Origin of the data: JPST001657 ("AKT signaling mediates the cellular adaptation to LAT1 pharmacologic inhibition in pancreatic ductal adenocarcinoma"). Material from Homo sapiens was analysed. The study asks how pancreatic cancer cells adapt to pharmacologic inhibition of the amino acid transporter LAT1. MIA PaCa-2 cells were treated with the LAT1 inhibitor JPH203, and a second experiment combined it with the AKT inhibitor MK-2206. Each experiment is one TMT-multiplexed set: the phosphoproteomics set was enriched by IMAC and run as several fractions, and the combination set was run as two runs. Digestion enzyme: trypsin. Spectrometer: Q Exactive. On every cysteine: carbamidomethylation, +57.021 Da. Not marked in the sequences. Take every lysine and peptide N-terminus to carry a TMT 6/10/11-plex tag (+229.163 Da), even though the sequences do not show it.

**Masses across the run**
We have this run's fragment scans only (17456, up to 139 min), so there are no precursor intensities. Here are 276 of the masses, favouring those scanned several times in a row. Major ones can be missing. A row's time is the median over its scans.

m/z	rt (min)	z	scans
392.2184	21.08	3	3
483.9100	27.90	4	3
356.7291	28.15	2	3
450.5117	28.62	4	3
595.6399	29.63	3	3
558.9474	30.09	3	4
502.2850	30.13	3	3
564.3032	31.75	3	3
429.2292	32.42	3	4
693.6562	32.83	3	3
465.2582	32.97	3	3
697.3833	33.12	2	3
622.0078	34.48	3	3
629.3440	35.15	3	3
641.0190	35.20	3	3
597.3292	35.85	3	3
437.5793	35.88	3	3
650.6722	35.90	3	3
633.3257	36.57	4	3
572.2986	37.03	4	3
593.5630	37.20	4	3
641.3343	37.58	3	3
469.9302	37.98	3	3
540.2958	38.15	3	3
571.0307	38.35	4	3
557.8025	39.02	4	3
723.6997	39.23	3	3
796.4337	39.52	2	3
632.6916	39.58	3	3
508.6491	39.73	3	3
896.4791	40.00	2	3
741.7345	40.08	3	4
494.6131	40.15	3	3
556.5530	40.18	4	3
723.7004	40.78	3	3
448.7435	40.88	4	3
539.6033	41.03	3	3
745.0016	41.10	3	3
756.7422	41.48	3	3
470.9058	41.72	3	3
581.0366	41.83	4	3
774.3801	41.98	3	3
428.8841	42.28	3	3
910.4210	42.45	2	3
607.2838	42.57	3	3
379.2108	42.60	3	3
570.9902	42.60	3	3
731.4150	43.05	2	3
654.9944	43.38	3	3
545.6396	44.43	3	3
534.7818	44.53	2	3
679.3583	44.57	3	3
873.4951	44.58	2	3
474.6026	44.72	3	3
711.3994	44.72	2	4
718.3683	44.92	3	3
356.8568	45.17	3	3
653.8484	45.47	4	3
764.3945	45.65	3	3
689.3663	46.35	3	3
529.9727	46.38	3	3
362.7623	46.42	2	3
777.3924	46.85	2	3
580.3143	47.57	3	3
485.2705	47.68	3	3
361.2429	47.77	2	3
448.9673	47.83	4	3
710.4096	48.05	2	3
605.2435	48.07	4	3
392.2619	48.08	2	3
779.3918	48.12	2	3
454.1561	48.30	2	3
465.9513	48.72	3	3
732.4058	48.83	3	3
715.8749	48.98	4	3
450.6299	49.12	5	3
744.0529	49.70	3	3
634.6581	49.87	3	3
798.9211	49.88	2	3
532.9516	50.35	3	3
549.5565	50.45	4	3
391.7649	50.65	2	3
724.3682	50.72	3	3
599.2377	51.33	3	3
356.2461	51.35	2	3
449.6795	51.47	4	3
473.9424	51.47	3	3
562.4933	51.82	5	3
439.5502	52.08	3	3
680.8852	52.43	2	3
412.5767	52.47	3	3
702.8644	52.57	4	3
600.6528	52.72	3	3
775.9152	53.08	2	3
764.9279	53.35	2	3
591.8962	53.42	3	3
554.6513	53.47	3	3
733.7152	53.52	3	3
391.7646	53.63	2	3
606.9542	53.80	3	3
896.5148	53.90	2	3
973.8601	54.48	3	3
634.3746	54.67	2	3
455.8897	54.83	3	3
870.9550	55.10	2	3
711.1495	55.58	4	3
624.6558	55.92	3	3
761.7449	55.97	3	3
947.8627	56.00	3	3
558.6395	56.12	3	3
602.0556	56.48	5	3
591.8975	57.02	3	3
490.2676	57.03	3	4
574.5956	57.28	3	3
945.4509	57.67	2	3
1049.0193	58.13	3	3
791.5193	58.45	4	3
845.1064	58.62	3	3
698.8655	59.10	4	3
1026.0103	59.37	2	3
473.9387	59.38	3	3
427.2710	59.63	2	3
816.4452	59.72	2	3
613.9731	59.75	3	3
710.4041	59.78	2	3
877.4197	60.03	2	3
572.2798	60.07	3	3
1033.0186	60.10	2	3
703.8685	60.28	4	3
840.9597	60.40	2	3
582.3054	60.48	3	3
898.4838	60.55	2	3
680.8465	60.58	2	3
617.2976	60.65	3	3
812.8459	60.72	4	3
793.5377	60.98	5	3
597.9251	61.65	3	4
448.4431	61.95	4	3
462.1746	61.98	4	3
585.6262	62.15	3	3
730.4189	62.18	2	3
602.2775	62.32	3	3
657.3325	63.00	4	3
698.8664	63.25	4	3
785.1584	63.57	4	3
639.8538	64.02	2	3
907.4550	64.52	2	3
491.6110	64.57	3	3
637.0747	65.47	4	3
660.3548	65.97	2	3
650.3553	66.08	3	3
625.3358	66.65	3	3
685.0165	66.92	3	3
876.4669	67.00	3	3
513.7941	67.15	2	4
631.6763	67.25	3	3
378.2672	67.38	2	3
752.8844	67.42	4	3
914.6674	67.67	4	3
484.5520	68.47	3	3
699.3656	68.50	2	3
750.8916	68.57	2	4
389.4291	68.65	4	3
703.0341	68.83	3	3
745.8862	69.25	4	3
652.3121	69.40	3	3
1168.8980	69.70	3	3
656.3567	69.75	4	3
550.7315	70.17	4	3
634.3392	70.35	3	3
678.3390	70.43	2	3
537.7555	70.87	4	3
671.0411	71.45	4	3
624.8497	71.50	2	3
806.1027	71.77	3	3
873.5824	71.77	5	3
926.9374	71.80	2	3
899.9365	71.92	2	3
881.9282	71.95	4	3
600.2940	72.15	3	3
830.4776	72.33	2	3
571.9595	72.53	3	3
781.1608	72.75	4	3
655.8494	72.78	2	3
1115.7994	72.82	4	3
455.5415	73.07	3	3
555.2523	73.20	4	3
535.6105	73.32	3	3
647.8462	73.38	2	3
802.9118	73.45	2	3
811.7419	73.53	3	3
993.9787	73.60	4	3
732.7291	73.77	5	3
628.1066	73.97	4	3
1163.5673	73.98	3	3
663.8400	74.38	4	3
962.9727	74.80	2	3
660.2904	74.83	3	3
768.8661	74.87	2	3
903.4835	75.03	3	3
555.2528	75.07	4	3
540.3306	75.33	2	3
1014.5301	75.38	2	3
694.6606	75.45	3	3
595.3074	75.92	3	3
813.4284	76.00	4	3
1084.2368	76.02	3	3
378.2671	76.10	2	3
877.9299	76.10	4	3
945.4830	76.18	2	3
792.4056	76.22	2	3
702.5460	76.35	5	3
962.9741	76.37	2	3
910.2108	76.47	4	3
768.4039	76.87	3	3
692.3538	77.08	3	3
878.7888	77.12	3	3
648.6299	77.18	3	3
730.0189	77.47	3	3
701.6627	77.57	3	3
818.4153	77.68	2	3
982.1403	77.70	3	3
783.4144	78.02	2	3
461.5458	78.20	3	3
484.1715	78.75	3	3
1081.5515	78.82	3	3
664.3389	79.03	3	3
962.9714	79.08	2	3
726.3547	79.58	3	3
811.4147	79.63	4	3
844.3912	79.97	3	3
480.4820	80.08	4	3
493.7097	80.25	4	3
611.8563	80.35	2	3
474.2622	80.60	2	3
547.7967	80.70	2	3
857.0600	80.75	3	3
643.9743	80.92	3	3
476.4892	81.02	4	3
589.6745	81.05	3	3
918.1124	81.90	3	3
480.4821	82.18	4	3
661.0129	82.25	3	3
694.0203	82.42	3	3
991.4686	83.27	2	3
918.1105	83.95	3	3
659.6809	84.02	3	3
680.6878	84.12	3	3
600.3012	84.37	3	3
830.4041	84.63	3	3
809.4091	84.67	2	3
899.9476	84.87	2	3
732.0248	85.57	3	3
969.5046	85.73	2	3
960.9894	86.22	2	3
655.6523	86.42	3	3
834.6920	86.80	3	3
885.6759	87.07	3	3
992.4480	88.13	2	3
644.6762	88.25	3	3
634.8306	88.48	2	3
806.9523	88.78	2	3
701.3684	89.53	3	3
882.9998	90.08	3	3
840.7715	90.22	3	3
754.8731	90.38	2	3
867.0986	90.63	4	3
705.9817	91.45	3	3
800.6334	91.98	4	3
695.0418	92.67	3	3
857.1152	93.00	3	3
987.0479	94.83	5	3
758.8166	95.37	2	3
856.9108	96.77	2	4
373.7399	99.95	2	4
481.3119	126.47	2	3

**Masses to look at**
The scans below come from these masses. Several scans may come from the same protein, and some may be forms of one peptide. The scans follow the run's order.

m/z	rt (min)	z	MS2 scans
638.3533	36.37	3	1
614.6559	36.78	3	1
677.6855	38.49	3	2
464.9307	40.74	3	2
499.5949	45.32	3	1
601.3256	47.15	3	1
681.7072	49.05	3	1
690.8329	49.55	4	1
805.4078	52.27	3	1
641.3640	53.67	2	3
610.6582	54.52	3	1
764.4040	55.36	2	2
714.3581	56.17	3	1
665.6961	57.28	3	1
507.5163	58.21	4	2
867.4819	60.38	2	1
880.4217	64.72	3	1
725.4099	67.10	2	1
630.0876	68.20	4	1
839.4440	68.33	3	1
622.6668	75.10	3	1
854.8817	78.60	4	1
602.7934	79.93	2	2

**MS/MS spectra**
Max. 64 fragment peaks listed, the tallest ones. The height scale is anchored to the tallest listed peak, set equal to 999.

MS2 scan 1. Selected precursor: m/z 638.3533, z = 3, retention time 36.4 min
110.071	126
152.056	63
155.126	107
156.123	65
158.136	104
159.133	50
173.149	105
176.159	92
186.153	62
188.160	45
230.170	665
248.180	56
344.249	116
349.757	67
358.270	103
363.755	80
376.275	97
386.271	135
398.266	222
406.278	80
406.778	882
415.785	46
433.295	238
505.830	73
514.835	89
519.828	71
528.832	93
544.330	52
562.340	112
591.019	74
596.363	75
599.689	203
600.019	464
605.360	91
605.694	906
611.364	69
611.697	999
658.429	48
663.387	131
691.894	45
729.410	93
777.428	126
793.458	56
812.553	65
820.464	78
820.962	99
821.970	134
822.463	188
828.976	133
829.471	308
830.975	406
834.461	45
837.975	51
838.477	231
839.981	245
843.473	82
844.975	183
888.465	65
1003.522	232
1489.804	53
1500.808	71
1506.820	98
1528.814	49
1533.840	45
Assignment: RKS(+79.97)PENTEGK (0.99)
From: High mobility group nucleosome-binding domain-containing protein 3 (HMGN3, Q15651)
Explained peaks: 376.28 = y1, 433.30 = y2, 562.34 = y3, 663.39 = y4, 777.43 = y5, 1003.52 = y7, 386.27 = b1, 544.33 = y3-H2O, 888.47 = y6-H2O, 363.76 = b2-NH3++, 812.55 = b3-H3PO4, 406.78 = b3-H3PO4++, 519.83 = b5-H3PO4++, 691.89 = b8-H3PO4++, 605.69 = p-H3PO4+++, 230.17 = intact tag

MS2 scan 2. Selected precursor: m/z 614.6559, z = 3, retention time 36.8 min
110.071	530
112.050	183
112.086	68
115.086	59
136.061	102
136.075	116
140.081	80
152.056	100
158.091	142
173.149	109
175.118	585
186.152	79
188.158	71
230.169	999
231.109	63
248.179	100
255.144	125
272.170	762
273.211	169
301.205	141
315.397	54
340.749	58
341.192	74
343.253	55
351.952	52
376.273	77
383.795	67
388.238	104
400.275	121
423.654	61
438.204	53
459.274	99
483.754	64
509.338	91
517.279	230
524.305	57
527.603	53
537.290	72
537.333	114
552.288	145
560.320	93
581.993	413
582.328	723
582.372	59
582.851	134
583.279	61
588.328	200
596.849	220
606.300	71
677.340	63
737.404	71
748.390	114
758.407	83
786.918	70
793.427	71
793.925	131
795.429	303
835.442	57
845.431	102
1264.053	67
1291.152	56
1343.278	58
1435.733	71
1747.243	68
Assignment: ASATSTSKPNS(+79.97)PR (0.99)
From: Ubiquitin carboxyl-terminal hydrolase 31 (USP31, Q70CQ4)
Explained peaks: 175.12 = y1, 272.17 = y2, 301.21 = b1, 388.24 = b2, 459.27 = b3, 560.32 = b4, 748.39 = b6, 835.44 = b7, 596.85 = b8++, 158.09 = y1-NH3, 255.14 = y2-NH3, 341.19 = y3-H3PO4, 552.29 = y5-H3PO4, 588.33 = b8-NH3++, 273.21 = a1, 581.99 = p-H3PO4+++, 112.09 = immonium R-NH3, 230.17 = intact tag, 582.33 = p-H3PO4+++ isotope

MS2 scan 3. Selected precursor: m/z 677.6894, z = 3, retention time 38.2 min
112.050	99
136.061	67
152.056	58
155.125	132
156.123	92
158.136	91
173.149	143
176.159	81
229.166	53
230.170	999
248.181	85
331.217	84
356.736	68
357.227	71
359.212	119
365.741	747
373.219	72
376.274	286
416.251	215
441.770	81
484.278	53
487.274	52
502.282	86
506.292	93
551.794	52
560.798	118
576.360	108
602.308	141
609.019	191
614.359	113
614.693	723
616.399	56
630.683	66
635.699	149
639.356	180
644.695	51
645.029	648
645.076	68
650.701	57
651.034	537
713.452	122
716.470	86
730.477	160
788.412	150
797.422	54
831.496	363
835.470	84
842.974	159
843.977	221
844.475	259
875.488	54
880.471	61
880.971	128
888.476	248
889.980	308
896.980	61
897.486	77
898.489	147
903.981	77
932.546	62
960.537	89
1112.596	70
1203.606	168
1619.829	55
Assignment: EKDECT(+79.97)PTRK (0.99)
From: U2 snRNP-associated SURP motif-containing protein (U2SURP, O15042)
Explained peaks: 376.27 = y1, 730.48 = y4, 365.74 = y4++, 359.21 = b1, 716.47 = b2, 831.50 = b3, 416.25 = b3++, 960.54 = b4, 616.40 = y3-NH3, 713.45 = y4-NH3, 356.74 = y4-H2O++, 357.23 = y4-NH3++, 487.27 = y6-H3PO4++, 1203.61 = b6-H3PO4, 602.31 = b6-H3PO4++, 331.22 = a1, 932.55 = a4, 645.03 = p-H3PO4+++, 230.17 = intact tag

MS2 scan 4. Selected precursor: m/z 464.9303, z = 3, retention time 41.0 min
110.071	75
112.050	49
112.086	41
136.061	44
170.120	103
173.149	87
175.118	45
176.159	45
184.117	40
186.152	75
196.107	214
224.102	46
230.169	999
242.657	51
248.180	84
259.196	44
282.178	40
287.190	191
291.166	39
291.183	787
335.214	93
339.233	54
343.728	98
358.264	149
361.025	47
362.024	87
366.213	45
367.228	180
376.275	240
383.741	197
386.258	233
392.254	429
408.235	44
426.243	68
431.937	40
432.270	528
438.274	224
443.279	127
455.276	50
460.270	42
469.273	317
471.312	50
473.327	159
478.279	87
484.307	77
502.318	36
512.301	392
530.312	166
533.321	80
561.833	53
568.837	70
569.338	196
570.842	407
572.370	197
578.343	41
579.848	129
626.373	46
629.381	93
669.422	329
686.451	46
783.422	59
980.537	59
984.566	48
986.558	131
Assignment: GVGS(+79.97)PPGRK (0.99)
From: Histone-lysine N-methyltransferase NSD2 (NSD2, O96028)
Explained peaks: 376.28 = y1, 686.45 = y4, 343.73 = y4++, 392.25 = y5++, 287.19 = b1, 386.26 = b2, 443.28 = b3, 572.37 = y3-NH3, 669.42 = y4-NH3, 335.21 = y4-NH3++, 383.74 = y5-NH3++, 455.28 = y7-H3PO4++, 512.30 = b4-H3PO4, 460.27 = b8-H3PO4++, 259.20 = a1, 358.26 = a2, 432.27 = p-H3PO4+++, 408.24 = internal PPGR, 112.09 = immonium R-NH3, 230.17 = intact tag

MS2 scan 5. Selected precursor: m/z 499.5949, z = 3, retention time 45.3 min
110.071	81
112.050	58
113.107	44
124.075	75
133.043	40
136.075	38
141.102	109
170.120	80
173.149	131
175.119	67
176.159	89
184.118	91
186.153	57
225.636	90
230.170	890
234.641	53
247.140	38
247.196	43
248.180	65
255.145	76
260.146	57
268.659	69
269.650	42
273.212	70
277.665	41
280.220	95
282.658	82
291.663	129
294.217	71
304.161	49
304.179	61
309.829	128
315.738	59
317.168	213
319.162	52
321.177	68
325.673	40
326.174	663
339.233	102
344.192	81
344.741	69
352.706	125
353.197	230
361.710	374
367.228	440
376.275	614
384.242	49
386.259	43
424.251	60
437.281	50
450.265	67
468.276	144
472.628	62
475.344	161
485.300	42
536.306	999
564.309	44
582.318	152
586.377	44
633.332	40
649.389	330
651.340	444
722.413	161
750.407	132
Assignment: HTNS(+79.97)VICK (0.99)
From: Protein sprouty homolog 4 (SPRY4, Q9C004)
Explained peaks: 376.28 = y1, 536.31 = y2, 268.66 = y2++, 649.39 = y3, 367.23 = b1, 184.12 = b1++, 468.28 = b2, 234.64 = b2++, 582.32 = b3, 291.66 = b3++, 260.15 = y2-NH3++, 450.27 = b2-H2O, 225.64 = b2-H2O++, 564.31 = b3-H2O, 282.66 = b3-H2O++, 651.34 = b4-H3PO4, 326.17 = b4-H3PO4++, 750.41 = b5-H3PO4, 339.23 = a1, 110.07 = immonium H, 133.04 = immonium C(cam), 230.17 = intact tag

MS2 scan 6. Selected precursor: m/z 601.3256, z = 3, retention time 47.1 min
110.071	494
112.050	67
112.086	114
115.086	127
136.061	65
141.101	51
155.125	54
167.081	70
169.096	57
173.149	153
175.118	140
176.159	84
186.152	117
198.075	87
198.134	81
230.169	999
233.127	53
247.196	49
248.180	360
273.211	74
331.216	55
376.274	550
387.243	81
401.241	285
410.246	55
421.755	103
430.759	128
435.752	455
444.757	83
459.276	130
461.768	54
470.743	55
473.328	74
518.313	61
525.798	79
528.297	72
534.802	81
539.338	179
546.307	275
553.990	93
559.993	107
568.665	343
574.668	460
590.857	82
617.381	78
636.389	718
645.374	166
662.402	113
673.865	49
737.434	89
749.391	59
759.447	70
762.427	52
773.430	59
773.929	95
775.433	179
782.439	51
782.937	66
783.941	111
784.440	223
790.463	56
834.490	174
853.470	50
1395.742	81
Assignment: TQSVRS(+79.97)PTPYK (0.99)
From: 1-phosphatidylinositol 3-phosphate 5-kinase (PIKFYVE, Q9Y2I7)
Explained peaks: 376.27 = y1, 539.34 = y2, 636.39 = y3, 737.43 = y4, 834.49 = y5, 331.22 = b1, 459.28 = b2, 546.31 = b3, 645.37 = b4, 401.24 = b5++, 528.30 = b3-H2O, 435.75 = b6-H3PO4++, 534.80 = b8-H3PO4++, 518.31 = a3, 617.38 = a4, 568.67 = p-H3PO4+++, 112.09 = immonium R-NH3, 230.17 = intact tag

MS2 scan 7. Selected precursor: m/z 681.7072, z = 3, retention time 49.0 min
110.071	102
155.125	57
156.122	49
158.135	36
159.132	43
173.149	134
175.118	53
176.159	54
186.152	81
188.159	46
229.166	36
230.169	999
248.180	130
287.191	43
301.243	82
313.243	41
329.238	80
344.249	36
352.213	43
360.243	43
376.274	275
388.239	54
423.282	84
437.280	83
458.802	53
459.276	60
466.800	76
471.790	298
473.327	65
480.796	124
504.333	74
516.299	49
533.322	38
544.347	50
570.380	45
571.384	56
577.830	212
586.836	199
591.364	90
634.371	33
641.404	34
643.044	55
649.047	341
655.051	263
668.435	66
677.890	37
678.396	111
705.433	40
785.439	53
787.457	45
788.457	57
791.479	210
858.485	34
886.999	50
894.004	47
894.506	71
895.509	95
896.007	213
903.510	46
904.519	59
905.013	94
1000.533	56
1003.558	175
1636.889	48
Assignment: GTAGKS(+79.97)PDLSSQK (0.99)
From: 1-phosphatidylinositol 3-phosphate 5-kinase (PIKFYVE, Q9Y2I7)
Explained peaks: 376.27 = y1, 504.33 = y2, 591.36 = y3, 678.40 = y4, 791.48 = y5, 1003.56 = y7, 287.19 = b1, 388.24 = b2, 459.28 = b3, 516.30 = b4, 437.28 = b5++, 471.79 = b6-H3PO4++, 577.83 = b8-H3PO4++, 634.37 = b9-H3PO4++, 677.89 = b10-H3PO4++, 785.44 = b12-H3PO4++, 360.24 = a2, 649.05 = p-H3PO4+++, 230.17 = intact tag

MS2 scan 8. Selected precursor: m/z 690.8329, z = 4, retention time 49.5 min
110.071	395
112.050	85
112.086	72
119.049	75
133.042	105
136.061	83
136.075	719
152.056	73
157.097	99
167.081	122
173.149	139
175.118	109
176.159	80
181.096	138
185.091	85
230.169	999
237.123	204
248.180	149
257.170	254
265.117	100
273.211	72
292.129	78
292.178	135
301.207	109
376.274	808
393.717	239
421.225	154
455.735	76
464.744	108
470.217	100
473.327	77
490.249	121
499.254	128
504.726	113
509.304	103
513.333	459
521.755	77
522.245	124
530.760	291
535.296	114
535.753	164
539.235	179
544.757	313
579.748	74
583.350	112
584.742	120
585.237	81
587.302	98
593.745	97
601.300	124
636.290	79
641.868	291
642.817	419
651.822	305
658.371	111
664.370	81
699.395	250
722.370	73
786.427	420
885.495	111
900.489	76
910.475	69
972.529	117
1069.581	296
Assignment: RAGS(+79.97)SGNSCITYQPSVSGEHK (0.90); alternatively RAGSS(+79.97)GNSCITYQPSVSGEHK (0.05)
Too few site-determining ions to place the modification firmly.
From: Phosphatidylinositol 4-phosphate 5-kinase type-1 alpha (PIP5K1A, Q99755)
Explained peaks for the first candidate: 376.27 = y1, 513.33 = y2, 257.17 = y2++, 699.40 = y4, 786.43 = y5, 393.72 = y5++, 885.50 = y6, 972.53 = y7, 1069.58 = y8, 535.30 = y8++, 470.22 = b7++, 593.75 = b9++, 722.37 = y11-H2O++, 583.35 = b4-H3PO4, 292.18 = b4-H3PO4++, 421.23 = b7-H3PO4++, 464.74 = b8-H3PO4++, 504.73 = b8-H2O++, 544.76 = b9-H3PO4++, 584.74 = b9-H2O++, 585.24 = b9-NH3++, 601.30 = b10-H3PO4++, 651.82 = b11-H3PO4++, 157.10 = internal PS-CO, 167.08 = internal PS-H2O, 185.09 = internal PS, 237.12 = internal TY-CO, 265.12 = internal TY, 292.13 = internal YQ, 110.07 = immonium H, 112.09 = immonium R-NH3, 133.04 = immonium C(cam), 136.08 = immonium Y, 230.17 = intact tag

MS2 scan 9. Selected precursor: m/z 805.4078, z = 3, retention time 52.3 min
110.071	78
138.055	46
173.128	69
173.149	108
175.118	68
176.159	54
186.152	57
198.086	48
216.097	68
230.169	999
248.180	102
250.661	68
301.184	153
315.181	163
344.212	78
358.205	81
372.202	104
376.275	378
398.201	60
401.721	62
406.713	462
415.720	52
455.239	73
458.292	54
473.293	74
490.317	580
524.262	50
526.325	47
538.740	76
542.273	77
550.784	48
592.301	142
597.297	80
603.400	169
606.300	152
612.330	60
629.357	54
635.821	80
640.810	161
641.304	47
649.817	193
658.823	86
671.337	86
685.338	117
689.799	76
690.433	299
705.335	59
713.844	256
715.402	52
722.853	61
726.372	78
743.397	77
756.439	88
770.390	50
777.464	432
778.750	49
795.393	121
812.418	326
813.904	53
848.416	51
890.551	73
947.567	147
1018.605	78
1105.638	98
Assignment: NRENS(+79.97)PSSQSAGLSSINK (0.99)
From: Zinc finger protein 106 (ZNF106, Q9H2Y7)
Explained peaks: 376.28 = y1, 490.32 = y2, 603.40 = y3, 690.43 = y4, 777.46 = y5, 890.55 = y6, 947.57 = y7, 1018.61 = y8, 1105.64 = y9, 344.21 = b1, 250.66 = b2++, 629.36 = b3, 315.18 = b3++, 743.40 = b4, 372.20 = b4++, 473.29 = y2-NH3, 612.33 = b3-NH3, 726.37 = b4-NH3, 812.42 = b5-H3PO4, 406.71 = b5-H3PO4++, 455.24 = b6-H3PO4++, 538.74 = b7-H2O++, 542.27 = b8-H3PO4++, 606.30 = b9-H3PO4++, 649.82 = b10-H3PO4++, 689.80 = b10-H2O++, 685.34 = b11-H3PO4++, 713.84 = b12-H3PO4++, 770.39 = b13-H3PO4++, 813.90 = b14-H3PO4++, 715.40 = a4, 198.09 = internal SQ-H2O, 216.10 = internal SQ, 230.17 = intact tag

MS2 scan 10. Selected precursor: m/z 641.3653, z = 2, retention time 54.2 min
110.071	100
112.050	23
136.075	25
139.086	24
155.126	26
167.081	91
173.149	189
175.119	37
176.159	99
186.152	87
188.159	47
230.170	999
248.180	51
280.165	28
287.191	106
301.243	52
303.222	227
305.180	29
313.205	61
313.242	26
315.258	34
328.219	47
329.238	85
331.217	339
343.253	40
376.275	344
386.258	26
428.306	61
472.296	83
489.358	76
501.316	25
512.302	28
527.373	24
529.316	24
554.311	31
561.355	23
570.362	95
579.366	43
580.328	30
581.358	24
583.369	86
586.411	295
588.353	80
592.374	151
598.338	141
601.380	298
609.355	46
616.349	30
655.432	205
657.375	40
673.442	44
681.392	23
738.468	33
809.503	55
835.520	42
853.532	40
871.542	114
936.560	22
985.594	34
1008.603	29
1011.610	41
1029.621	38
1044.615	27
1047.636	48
Assignment: TPTS(+79.97)PLK (0.95)
From: Protein phosphatase 1 regulatory subunit 12A (PPP1R12A, O14974) (or a close relative)
Explained peaks: 376.28 = y1, 489.36 = y2, 586.41 = y3, 331.22 = b1, 529.32 = b3, 655.43 = y4-H3PO4, 328.22 = y4-H3PO4++, 853.53 = y6-H3PO4, 598.34 = b4-H3PO4, 303.22 = a1, 592.37 = p-H3PO4++, 230.17 = intact tag

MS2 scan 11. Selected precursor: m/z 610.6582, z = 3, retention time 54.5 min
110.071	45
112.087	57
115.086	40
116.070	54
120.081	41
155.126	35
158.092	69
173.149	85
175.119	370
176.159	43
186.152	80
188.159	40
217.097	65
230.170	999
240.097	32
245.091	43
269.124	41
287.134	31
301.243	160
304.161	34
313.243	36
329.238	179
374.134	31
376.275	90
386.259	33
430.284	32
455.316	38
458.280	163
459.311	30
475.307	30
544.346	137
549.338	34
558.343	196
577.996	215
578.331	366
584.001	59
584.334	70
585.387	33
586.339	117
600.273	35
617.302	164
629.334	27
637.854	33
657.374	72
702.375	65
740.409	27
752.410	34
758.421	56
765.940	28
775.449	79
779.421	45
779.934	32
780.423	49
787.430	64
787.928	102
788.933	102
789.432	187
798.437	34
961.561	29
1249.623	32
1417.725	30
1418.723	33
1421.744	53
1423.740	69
Assignment: VEQATKPS(+79.97)FER (0.98)
From: RNA binding motif protein, X-linked-like-1 (RBMXL1, Q96E39)
Explained peaks: 175.12 = y1, 304.16 = y2, 329.24 = b1, 458.28 = b2, 586.34 = b3, 657.37 = b4, 758.42 = b5, 558.34 = b6++, 158.09 = y1-NH3, 287.13 = y2-NH3, 617.30 = y5-H3PO4, 637.85 = y9-H3PO4++, 702.38 = y10-H3PO4++, 740.41 = b5-H2O, 549.34 = b6-H2O++, 301.24 = a1, 430.28 = a2, 578.00 = p-H3PO4+++, 112.09 = immonium R-NH3, 120.08 = immonium F, 230.17 = intact tag, 578.33 = p-H3PO4+++ isotope

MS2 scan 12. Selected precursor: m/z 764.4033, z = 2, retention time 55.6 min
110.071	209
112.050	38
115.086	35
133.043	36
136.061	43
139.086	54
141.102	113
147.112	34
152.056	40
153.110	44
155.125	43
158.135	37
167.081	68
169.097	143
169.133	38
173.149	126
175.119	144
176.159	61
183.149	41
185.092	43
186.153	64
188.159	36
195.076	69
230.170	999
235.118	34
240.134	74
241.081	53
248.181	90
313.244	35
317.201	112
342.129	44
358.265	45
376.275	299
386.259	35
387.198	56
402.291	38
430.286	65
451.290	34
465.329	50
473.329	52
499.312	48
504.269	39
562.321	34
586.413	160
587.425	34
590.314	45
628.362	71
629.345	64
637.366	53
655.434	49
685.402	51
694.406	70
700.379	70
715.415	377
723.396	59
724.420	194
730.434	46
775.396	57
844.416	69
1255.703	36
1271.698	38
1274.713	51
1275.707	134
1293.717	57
Assignment: SICANS(+79.97)PIK (0.99)
From: ERI1 exoribonuclease 2 (ERI2, A8K979)
Explained peaks: 376.28 = y1, 586.41 = y3, 317.20 = b1, 430.29 = b2, 590.31 = b3, 775.40 = b5, 358.27 = y1-H2O, 655.43 = y4-H3PO4, 844.42 = b6-H3PO4, 402.29 = a2, 562.32 = a3, 715.42 = p-H3PO4++, 133.04 = immonium C(cam), 230.17 = intact tag

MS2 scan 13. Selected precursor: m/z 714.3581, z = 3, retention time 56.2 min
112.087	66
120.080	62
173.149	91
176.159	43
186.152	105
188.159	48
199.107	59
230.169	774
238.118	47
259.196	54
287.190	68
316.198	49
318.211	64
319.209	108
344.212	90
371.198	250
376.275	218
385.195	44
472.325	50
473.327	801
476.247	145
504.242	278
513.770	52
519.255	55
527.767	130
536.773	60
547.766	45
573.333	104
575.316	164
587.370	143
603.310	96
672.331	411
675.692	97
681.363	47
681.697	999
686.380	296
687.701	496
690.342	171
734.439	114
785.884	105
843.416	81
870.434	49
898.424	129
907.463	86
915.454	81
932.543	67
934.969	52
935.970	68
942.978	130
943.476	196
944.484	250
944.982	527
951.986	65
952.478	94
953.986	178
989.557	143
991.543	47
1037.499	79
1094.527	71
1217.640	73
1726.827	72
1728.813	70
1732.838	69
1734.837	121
Assignment: GGCVS(+79.97)PERGPTFNPK (0.99)
From: Zinc finger protein 777 (ZNF777, Q9ULD5)
Explained peaks: 376.28 = y1, 473.33 = y2, 587.37 = y3, 734.44 = y4, 932.54 = y6, 989.56 = y7, 573.33 = y8++, 686.38 = y10++, 287.19 = b1, 344.21 = b2, 504.24 = b3, 603.31 = b4, 672.33 = b5-H3PO4, 898.42 = b7-H3PO4, 527.77 = b8-H3PO4++, 785.88 = b13-H3PO4++, 259.20 = a1, 476.25 = a3, 575.32 = a4, 681.70 = p-H3PO4+++, 199.11 = internal PT, 112.09 = immonium R-NH3, 120.08 = immonium F, 230.17 = intact tag

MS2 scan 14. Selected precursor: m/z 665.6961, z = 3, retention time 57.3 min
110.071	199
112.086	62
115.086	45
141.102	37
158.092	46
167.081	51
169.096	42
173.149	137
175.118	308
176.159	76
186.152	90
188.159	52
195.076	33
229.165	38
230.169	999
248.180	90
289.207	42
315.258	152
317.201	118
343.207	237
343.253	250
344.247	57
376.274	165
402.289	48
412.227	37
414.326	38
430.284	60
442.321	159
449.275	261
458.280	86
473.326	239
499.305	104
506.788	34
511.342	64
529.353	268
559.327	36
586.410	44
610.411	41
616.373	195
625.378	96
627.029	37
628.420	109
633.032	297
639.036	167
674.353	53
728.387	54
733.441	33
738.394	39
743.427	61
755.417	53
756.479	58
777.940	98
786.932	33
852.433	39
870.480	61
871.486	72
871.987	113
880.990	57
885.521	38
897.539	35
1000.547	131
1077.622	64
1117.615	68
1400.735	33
Assignment: LVSVQEDAGKS(+79.97)PAR (0.99)
From: 1-phosphatidylinositol 3-phosphate 5-kinase (PIKFYVE, Q9Y2I7)
Explained peaks: 175.12 = y1, 343.21 = y3, 343.25 = b1, 442.32 = b2, 529.35 = b3, 628.42 = b4, 756.48 = b5, 885.52 = b6, 1000.55 = b7, 743.43 = b10++, 158.09 = y1-NH3, 412.23 = y4-H3PO4, 897.54 = y7-H3PO4, 449.28 = y7-H3PO4++, 506.79 = y8-H3PO4++, 728.39 = y12-H3PO4++, 511.34 = b3-H2O, 610.41 = b4-H2O, 777.94 = b11-H3PO4++, 315.26 = a1, 414.33 = a2, 633.03 = p-H3PO4+++, 141.10 = internal PA-CO, 169.10 = internal PA, 112.09 = immonium R-NH3, 230.17 = intact tag

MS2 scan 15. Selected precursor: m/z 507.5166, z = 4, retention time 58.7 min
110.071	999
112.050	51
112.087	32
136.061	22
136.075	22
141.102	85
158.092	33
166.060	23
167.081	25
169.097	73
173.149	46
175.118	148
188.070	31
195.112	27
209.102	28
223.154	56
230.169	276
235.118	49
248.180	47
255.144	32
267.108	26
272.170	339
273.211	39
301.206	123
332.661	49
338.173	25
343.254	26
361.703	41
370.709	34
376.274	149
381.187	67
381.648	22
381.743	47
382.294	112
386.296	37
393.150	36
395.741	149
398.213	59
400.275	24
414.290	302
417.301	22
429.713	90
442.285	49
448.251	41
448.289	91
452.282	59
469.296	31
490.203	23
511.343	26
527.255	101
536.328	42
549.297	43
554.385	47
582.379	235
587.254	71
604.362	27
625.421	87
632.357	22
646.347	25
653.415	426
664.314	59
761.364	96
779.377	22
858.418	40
Assignment: ALPAAHIPAPPHEGS(+79.97)PR (0.99)
From: Zinc finger protein with KRAB and SCAN domains 1 (ZKSCAN1, P17029)
Explained peaks: 175.12 = y1, 272.17 = y2, 381.65 = y6++, 301.21 = b1, 414.29 = b2, 511.34 = b3, 582.38 = b4, 653.42 = b5, 395.74 = b6++, 452.28 = b7++, 536.33 = b9++, 158.09 = y1-NH3, 255.14 = y2-NH3, 398.21 = y4-H3PO4, 527.26 = y5-H3PO4, 664.31 = y6-H3PO4, 332.66 = y6-H3PO4++, 761.36 = y7-H3PO4, 381.19 = y7-H3PO4++, 858.42 = y8-H3PO4, 429.71 = y8-H3PO4++, 273.21 = a1, 386.30 = a2, 554.39 = a4, 625.42 = a5, 141.10 = internal PA-CO, 169.10 = internal PA, 195.11 = internal PP, 209.10 = internal AH, 235.12 = internal PH, 267.11 = internal HE, 110.07 = immonium H, 112.09 = immonium R-NH3, 230.17 = intact tag

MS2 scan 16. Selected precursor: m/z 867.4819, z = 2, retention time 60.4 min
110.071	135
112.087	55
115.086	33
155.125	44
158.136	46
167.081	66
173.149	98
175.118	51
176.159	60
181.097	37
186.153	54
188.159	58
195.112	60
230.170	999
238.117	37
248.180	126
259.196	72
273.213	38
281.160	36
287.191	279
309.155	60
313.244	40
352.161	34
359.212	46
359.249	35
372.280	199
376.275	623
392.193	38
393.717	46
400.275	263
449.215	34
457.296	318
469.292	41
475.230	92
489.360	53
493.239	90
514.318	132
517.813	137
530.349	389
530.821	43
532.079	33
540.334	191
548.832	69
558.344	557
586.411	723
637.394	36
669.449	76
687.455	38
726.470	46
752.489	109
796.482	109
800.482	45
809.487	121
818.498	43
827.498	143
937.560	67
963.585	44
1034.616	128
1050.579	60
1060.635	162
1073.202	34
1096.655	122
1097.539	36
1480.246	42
Assignment: GIGT(+79.97)PPNTTPIK (0.85); alternatively GIGTPPNT(+79.97)TPIK (0.05); alternatively GIGTPPNTT(+79.97)PIK (0.05)
Too few site-determining ions to place the modification firmly.
From: Histone-lysine N-methyltransferase NSD2 (NSD2, O96028)
Explained peaks for the first candidate: 376.28 = y1, 489.36 = y2, 586.41 = y3, 687.46 = y4, 1096.66 = y8, 548.83 = y8++, 287.19 = b1, 400.28 = b2, 457.30 = b3, 359.25 = y1-NH3, 669.45 = y4-H2O, 540.33 = b4-H3PO4, 1050.58 = b9-H3PO4, 259.20 = a1, 372.28 = a2, 818.50 = p-H3PO4++, 309.16 = internal PPN, 230.17 = intact tag

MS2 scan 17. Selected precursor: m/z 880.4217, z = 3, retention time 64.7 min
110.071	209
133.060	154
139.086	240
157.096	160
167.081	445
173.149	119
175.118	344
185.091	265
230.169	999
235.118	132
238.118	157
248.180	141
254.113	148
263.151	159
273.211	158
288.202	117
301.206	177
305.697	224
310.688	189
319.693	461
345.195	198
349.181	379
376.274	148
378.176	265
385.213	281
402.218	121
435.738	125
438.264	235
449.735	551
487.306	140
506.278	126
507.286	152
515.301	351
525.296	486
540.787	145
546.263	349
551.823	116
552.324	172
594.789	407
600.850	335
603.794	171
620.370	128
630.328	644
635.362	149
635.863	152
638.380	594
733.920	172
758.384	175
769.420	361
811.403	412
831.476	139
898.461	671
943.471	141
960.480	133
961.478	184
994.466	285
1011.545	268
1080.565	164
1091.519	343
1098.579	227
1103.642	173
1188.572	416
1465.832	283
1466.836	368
Assignment: AHSLMELSPSAPPGGS(+79.97)PHLDSSR (0.99)
From: Stromal interaction molecule 1 (STIM1, Q13586)
Explained peaks: 175.12 = y1, 349.18 = y3, 811.40 = y7, 301.21 = b1, 438.26 = b2, 525.30 = b3, 263.15 = b3++, 638.38 = b4, 319.69 = b4++, 769.42 = b5, 385.21 = b5++, 898.46 = b6, 449.74 = b6++, 1011.55 = b7, 506.28 = b7++, 1098.58 = b8, 994.47 = y10-H3PO4, 1091.52 = y11-H3PO4, 546.26 = y11-H3PO4++, 1188.57 = y12-H3PO4, 594.79 = y12-H3PO4++, 507.29 = b3-H2O, 620.37 = b4-H2O, 310.69 = b4-H2O++, 1080.57 = b8-H2O, 540.79 = b8-H2O++, 273.21 = a1, 157.10 = internal SP-CO, 167.08 = internal SP-H2O, 185.09 = internal SP, 235.12 = internal PH, 110.07 = immonium H, 230.17 = intact tag

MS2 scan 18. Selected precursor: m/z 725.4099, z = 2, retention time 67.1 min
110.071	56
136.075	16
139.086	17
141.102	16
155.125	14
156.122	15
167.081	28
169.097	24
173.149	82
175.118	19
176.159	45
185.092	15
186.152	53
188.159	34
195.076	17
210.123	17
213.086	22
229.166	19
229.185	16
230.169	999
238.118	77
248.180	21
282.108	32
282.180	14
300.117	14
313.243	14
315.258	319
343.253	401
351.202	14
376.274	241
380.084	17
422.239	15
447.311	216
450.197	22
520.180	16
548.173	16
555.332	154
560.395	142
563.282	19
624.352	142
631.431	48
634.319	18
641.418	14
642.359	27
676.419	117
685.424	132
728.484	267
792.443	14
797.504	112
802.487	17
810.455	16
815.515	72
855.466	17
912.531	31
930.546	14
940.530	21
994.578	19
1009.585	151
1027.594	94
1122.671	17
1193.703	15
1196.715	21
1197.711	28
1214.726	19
Assignment: LPDS(+79.97)PALAK (0.99)
From: Stromal interaction molecule 1 (STIM1, Q13586)
Explained peaks: 376.27 = y1, 447.31 = y2, 560.40 = y3, 631.43 = y4, 728.48 = y5, 343.25 = b1, 555.33 = b3, 797.50 = y6-H3PO4, 912.53 = y7-H3PO4, 1009.59 = y8-H3PO4, 624.35 = b4-H3PO4, 792.44 = b6-H3PO4, 315.26 = a1, 676.42 = p-H3PO4++, 141.10 = internal PA-CO, 169.10 = internal PA, 185.09 = internal PD-CO, 213.09 = internal PD, 282.18 = internal PAL, 380.08 = internal PDS(+79.97), 548.17 = internal PDS(+79.97)PA, 230.17 = intact tag

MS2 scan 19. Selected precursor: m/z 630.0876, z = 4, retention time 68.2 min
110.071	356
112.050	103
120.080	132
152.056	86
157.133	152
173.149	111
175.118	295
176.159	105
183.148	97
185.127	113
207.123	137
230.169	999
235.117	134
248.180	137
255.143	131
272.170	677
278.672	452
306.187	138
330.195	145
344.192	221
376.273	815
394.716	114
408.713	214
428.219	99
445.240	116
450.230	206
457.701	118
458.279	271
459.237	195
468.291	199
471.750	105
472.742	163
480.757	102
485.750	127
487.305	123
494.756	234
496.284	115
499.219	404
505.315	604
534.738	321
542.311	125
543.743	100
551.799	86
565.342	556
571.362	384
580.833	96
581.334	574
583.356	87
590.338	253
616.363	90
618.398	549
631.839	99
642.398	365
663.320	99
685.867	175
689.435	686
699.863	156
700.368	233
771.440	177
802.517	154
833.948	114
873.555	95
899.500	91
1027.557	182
Assignment: DLLAEQQPHHLATAVPLT(+79.97)PR selected as M+1 (0.99)
From: Endonuclease/exonuclease/phosphatase family domain-containing protein 1 (EEPD1, Q7L9B9)
Explained peaks: 175.12 = y1, 272.17 = y2, 663.32 = y5, 458.28 = b2, 571.36 = b3, 642.40 = b4, 771.44 = b5, 899.50 = b6, 1027.56 = b7, 699.86 = b10++, 255.14 = y2-NH3, 468.29 = y4-H3PO4, 565.34 = y5-H3PO4, 110.07 = immonium H, 230.17 = intact tag, 700.37 = b10++ isotope

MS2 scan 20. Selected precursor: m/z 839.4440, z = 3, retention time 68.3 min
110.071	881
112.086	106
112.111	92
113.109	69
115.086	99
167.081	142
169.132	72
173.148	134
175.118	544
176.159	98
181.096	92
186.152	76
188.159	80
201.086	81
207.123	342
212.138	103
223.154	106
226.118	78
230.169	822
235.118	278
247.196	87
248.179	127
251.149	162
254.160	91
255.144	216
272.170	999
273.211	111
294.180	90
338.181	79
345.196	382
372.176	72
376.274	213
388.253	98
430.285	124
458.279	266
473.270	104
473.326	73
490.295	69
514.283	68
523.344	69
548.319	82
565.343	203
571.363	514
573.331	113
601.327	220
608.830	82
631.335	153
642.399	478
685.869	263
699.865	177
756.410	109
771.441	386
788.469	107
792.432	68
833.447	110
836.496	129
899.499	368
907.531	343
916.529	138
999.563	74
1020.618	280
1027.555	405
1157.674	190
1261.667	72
Assignment: DLLAEQQPHHLATAVPLT(+79.97)PR (0.98)
From: Endonuclease/exonuclease/phosphatase family domain-containing protein 1 (EEPD1, Q7L9B9)
Explained peaks: 175.12 = y1, 272.17 = y2, 345.20 = b1, 458.28 = b2, 571.36 = b3, 642.40 = b4, 771.44 = b5, 899.50 = b6, 1027.56 = b7, 1261.67 = b9, 631.34 = b9++, 699.87 = b10++, 756.41 = b11++, 254.16 = y2-H2O, 255.14 = y2-NH3, 565.34 = y5-H3PO4, 836.50 = y8-H3PO4, 907.53 = y9-H3PO4, 1020.62 = y10-H3PO4, 1157.67 = y11-H3PO4, 430.29 = a2, 999.56 = a7, 201.09 = internal AE, 207.12 = internal PH-CO, 223.15 = internal HL-CO, 226.12 = internal QP, 235.12 = internal PH, 251.15 = internal HL, 372.18 = internal PHH, 110.07 = immonium H, 112.09 = immonium R-NH3, 230.17 = intact tag

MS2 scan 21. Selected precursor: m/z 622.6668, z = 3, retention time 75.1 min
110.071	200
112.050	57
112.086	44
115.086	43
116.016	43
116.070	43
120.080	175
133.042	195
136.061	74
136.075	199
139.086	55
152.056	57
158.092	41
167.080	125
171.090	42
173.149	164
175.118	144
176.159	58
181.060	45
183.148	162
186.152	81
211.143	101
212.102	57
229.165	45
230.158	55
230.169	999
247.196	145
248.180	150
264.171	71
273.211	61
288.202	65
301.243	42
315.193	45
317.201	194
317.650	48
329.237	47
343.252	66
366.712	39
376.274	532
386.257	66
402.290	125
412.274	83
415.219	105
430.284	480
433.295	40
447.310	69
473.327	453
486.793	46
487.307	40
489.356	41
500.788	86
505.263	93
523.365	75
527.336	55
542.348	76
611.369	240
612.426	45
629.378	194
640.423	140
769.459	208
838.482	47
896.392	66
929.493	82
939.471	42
Assignment: SIPLECPLSS(+79.97)PK (0.95); alternatively SIPLECPLS(+79.97)SPK (0.05)
Too few site-determining ions to place the modification firmly.
From: A-kinase anchor protein 1, mitochondrial (AKAP1, Q92667)
Explained peaks for the first candidate: 376.27 = y1, 473.33 = y2, 317.20 = b1, 430.28 = b2, 527.34 = b3, 640.42 = b4, 769.46 = b5, 929.49 = b6, 542.35 = y3-H3PO4, 629.38 = y4-H3PO4, 315.19 = y4-H3PO4++, 412.27 = b2-H2O, 402.29 = a2, 612.43 = a4, 133.04 = immonium C(cam), 230.17 = intact tag

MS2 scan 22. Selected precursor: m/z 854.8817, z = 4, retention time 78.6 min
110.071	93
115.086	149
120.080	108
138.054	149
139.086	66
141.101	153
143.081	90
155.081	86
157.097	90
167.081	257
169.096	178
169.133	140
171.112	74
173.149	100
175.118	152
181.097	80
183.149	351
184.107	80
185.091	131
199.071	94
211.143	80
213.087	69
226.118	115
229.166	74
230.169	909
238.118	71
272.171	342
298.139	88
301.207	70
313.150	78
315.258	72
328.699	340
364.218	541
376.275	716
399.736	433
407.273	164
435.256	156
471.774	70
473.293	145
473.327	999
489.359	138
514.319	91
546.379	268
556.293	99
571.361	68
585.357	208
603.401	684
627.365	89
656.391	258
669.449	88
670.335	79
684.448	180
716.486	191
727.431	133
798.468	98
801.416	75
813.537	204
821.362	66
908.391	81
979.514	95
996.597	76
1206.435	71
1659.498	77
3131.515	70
Assignment: none found

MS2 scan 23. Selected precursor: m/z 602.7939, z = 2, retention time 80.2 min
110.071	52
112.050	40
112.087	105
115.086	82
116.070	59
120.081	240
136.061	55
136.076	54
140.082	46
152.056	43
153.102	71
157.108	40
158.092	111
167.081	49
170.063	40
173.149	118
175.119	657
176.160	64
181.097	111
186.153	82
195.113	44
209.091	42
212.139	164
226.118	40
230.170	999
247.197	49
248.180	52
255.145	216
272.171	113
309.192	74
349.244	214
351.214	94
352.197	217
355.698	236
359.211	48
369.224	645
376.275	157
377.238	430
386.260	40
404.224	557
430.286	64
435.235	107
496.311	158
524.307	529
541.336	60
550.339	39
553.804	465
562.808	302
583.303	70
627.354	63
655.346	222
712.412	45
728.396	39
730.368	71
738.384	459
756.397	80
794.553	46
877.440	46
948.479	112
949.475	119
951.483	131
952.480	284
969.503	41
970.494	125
Assignment: FFMT(+79.97)PPR (0.99)
From: Protein lin-9 homolog (LIN9, Q5TKA1)
Explained peaks: 175.12 = y1, 272.17 = y2, 369.22 = y3, 377.24 = b1, 524.31 = b2, 655.35 = b3, 157.11 = y1-H2O, 158.09 = y1-NH3, 255.15 = y2-NH3, 351.21 = y3-H2O, 352.20 = y3-NH3, 583.30 = y5-H3PO4, 730.37 = y6-H3PO4, 738.38 = b4-H3PO4, 349.24 = a1, 496.31 = a2, 627.35 = a3, 553.80 = p-H3PO4++, 195.11 = internal PP, 112.09 = immonium R-NH3, 120.08 = immonium F, 230.17 = intact tag

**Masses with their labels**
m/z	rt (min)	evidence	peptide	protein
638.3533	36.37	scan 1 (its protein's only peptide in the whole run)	RKS(+79.97)PENTEGK	HMGN3 (rests on one peptide)
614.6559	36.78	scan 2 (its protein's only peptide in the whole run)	ASATSTSKPNS(+79.97)PR	USP31 (rests on one peptide)
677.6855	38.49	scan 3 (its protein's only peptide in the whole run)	EKDECT(+79.97)PTRK	U2SURP (rests on one peptide)
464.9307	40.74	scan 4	GVGS(+79.97)PPGRK	NSD2
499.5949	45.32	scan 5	HTNS(+79.97)VICK	SPRY4
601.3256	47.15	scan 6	TQSVRS(+79.97)PTPYK	PIKFYVE
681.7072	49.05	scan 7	GTAGKS(+79.97)PDLSSQK	PIKFYVE
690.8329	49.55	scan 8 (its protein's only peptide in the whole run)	RAGS(+79.97)SGNSCITYQPSVSGEHK (site uncertain)	PIP5K1A (rests on one peptide)
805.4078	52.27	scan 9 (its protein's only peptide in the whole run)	NRENS(+79.97)PSSQSAGLSSINK	ZNF106 (rests on one peptide)
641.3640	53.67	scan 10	TPTS(+79.97)PLK	PPP1R12A (or a close relative)
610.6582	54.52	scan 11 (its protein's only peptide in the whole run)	VEQATKPS(+79.97)FER	RBMXL1 (rests on one peptide)
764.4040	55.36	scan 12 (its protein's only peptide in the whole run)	SICANS(+79.97)PIK	ERI2 (rests on one peptide)
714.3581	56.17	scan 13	GGCVS(+79.97)PERGPTFNPK	ZNF777
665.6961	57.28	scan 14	LVSVQEDAGKS(+79.97)PAR	PIKFYVE
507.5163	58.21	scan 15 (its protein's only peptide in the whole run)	ALPAAHIPAPPHEGS(+79.97)PR	ZKSCAN1 (rests on one peptide)
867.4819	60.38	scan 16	GIGT(+79.97)PPNTTPIK (site uncertain)	NSD2
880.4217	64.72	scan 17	AHSLMELSPSAPPGGS(+79.97)PHLDSSR	STIM1
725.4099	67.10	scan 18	LPDS(+79.97)PALAK	STIM1
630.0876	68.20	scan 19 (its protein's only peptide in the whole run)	DLLAEQQPHHLATAVPLT(+79.97)PR selected as M+1	EEPD1 (rests on one peptide)
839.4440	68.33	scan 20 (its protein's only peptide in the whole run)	DLLAEQQPHHLATAVPLT(+79.97)PR	EEPD1 (rests on one peptide)
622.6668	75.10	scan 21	SIPLECPLSS(+79.97)PK (site uncertain)	AKAP1
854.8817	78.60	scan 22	unknown	-
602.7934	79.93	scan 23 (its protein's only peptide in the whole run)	FFMT(+79.97)PPR	LIN9 (rests on one peptide)

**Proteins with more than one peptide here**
- Scans 4 and 16: 2 peptides of Histone-lysine N-methyltransferase NSD2 (NSD2, O96028). These scans cover residues 107-118 and 434-442 of its 1365 residues.
- Scans 6, 7 and 14: 3 peptides of 1-phosphatidylinositol 3-phosphate 5-kinase (PIKFYVE, Q9Y2I7). These scans cover residues 83-93, 289-302 and 1749-1761 of its 2098 residues.
- Scans 17 and 18: 2 peptides of Stromal interaction molecule 1 (STIM1, Q13586). These scans cover residues 572-580 and 593-615 of its 685 residues.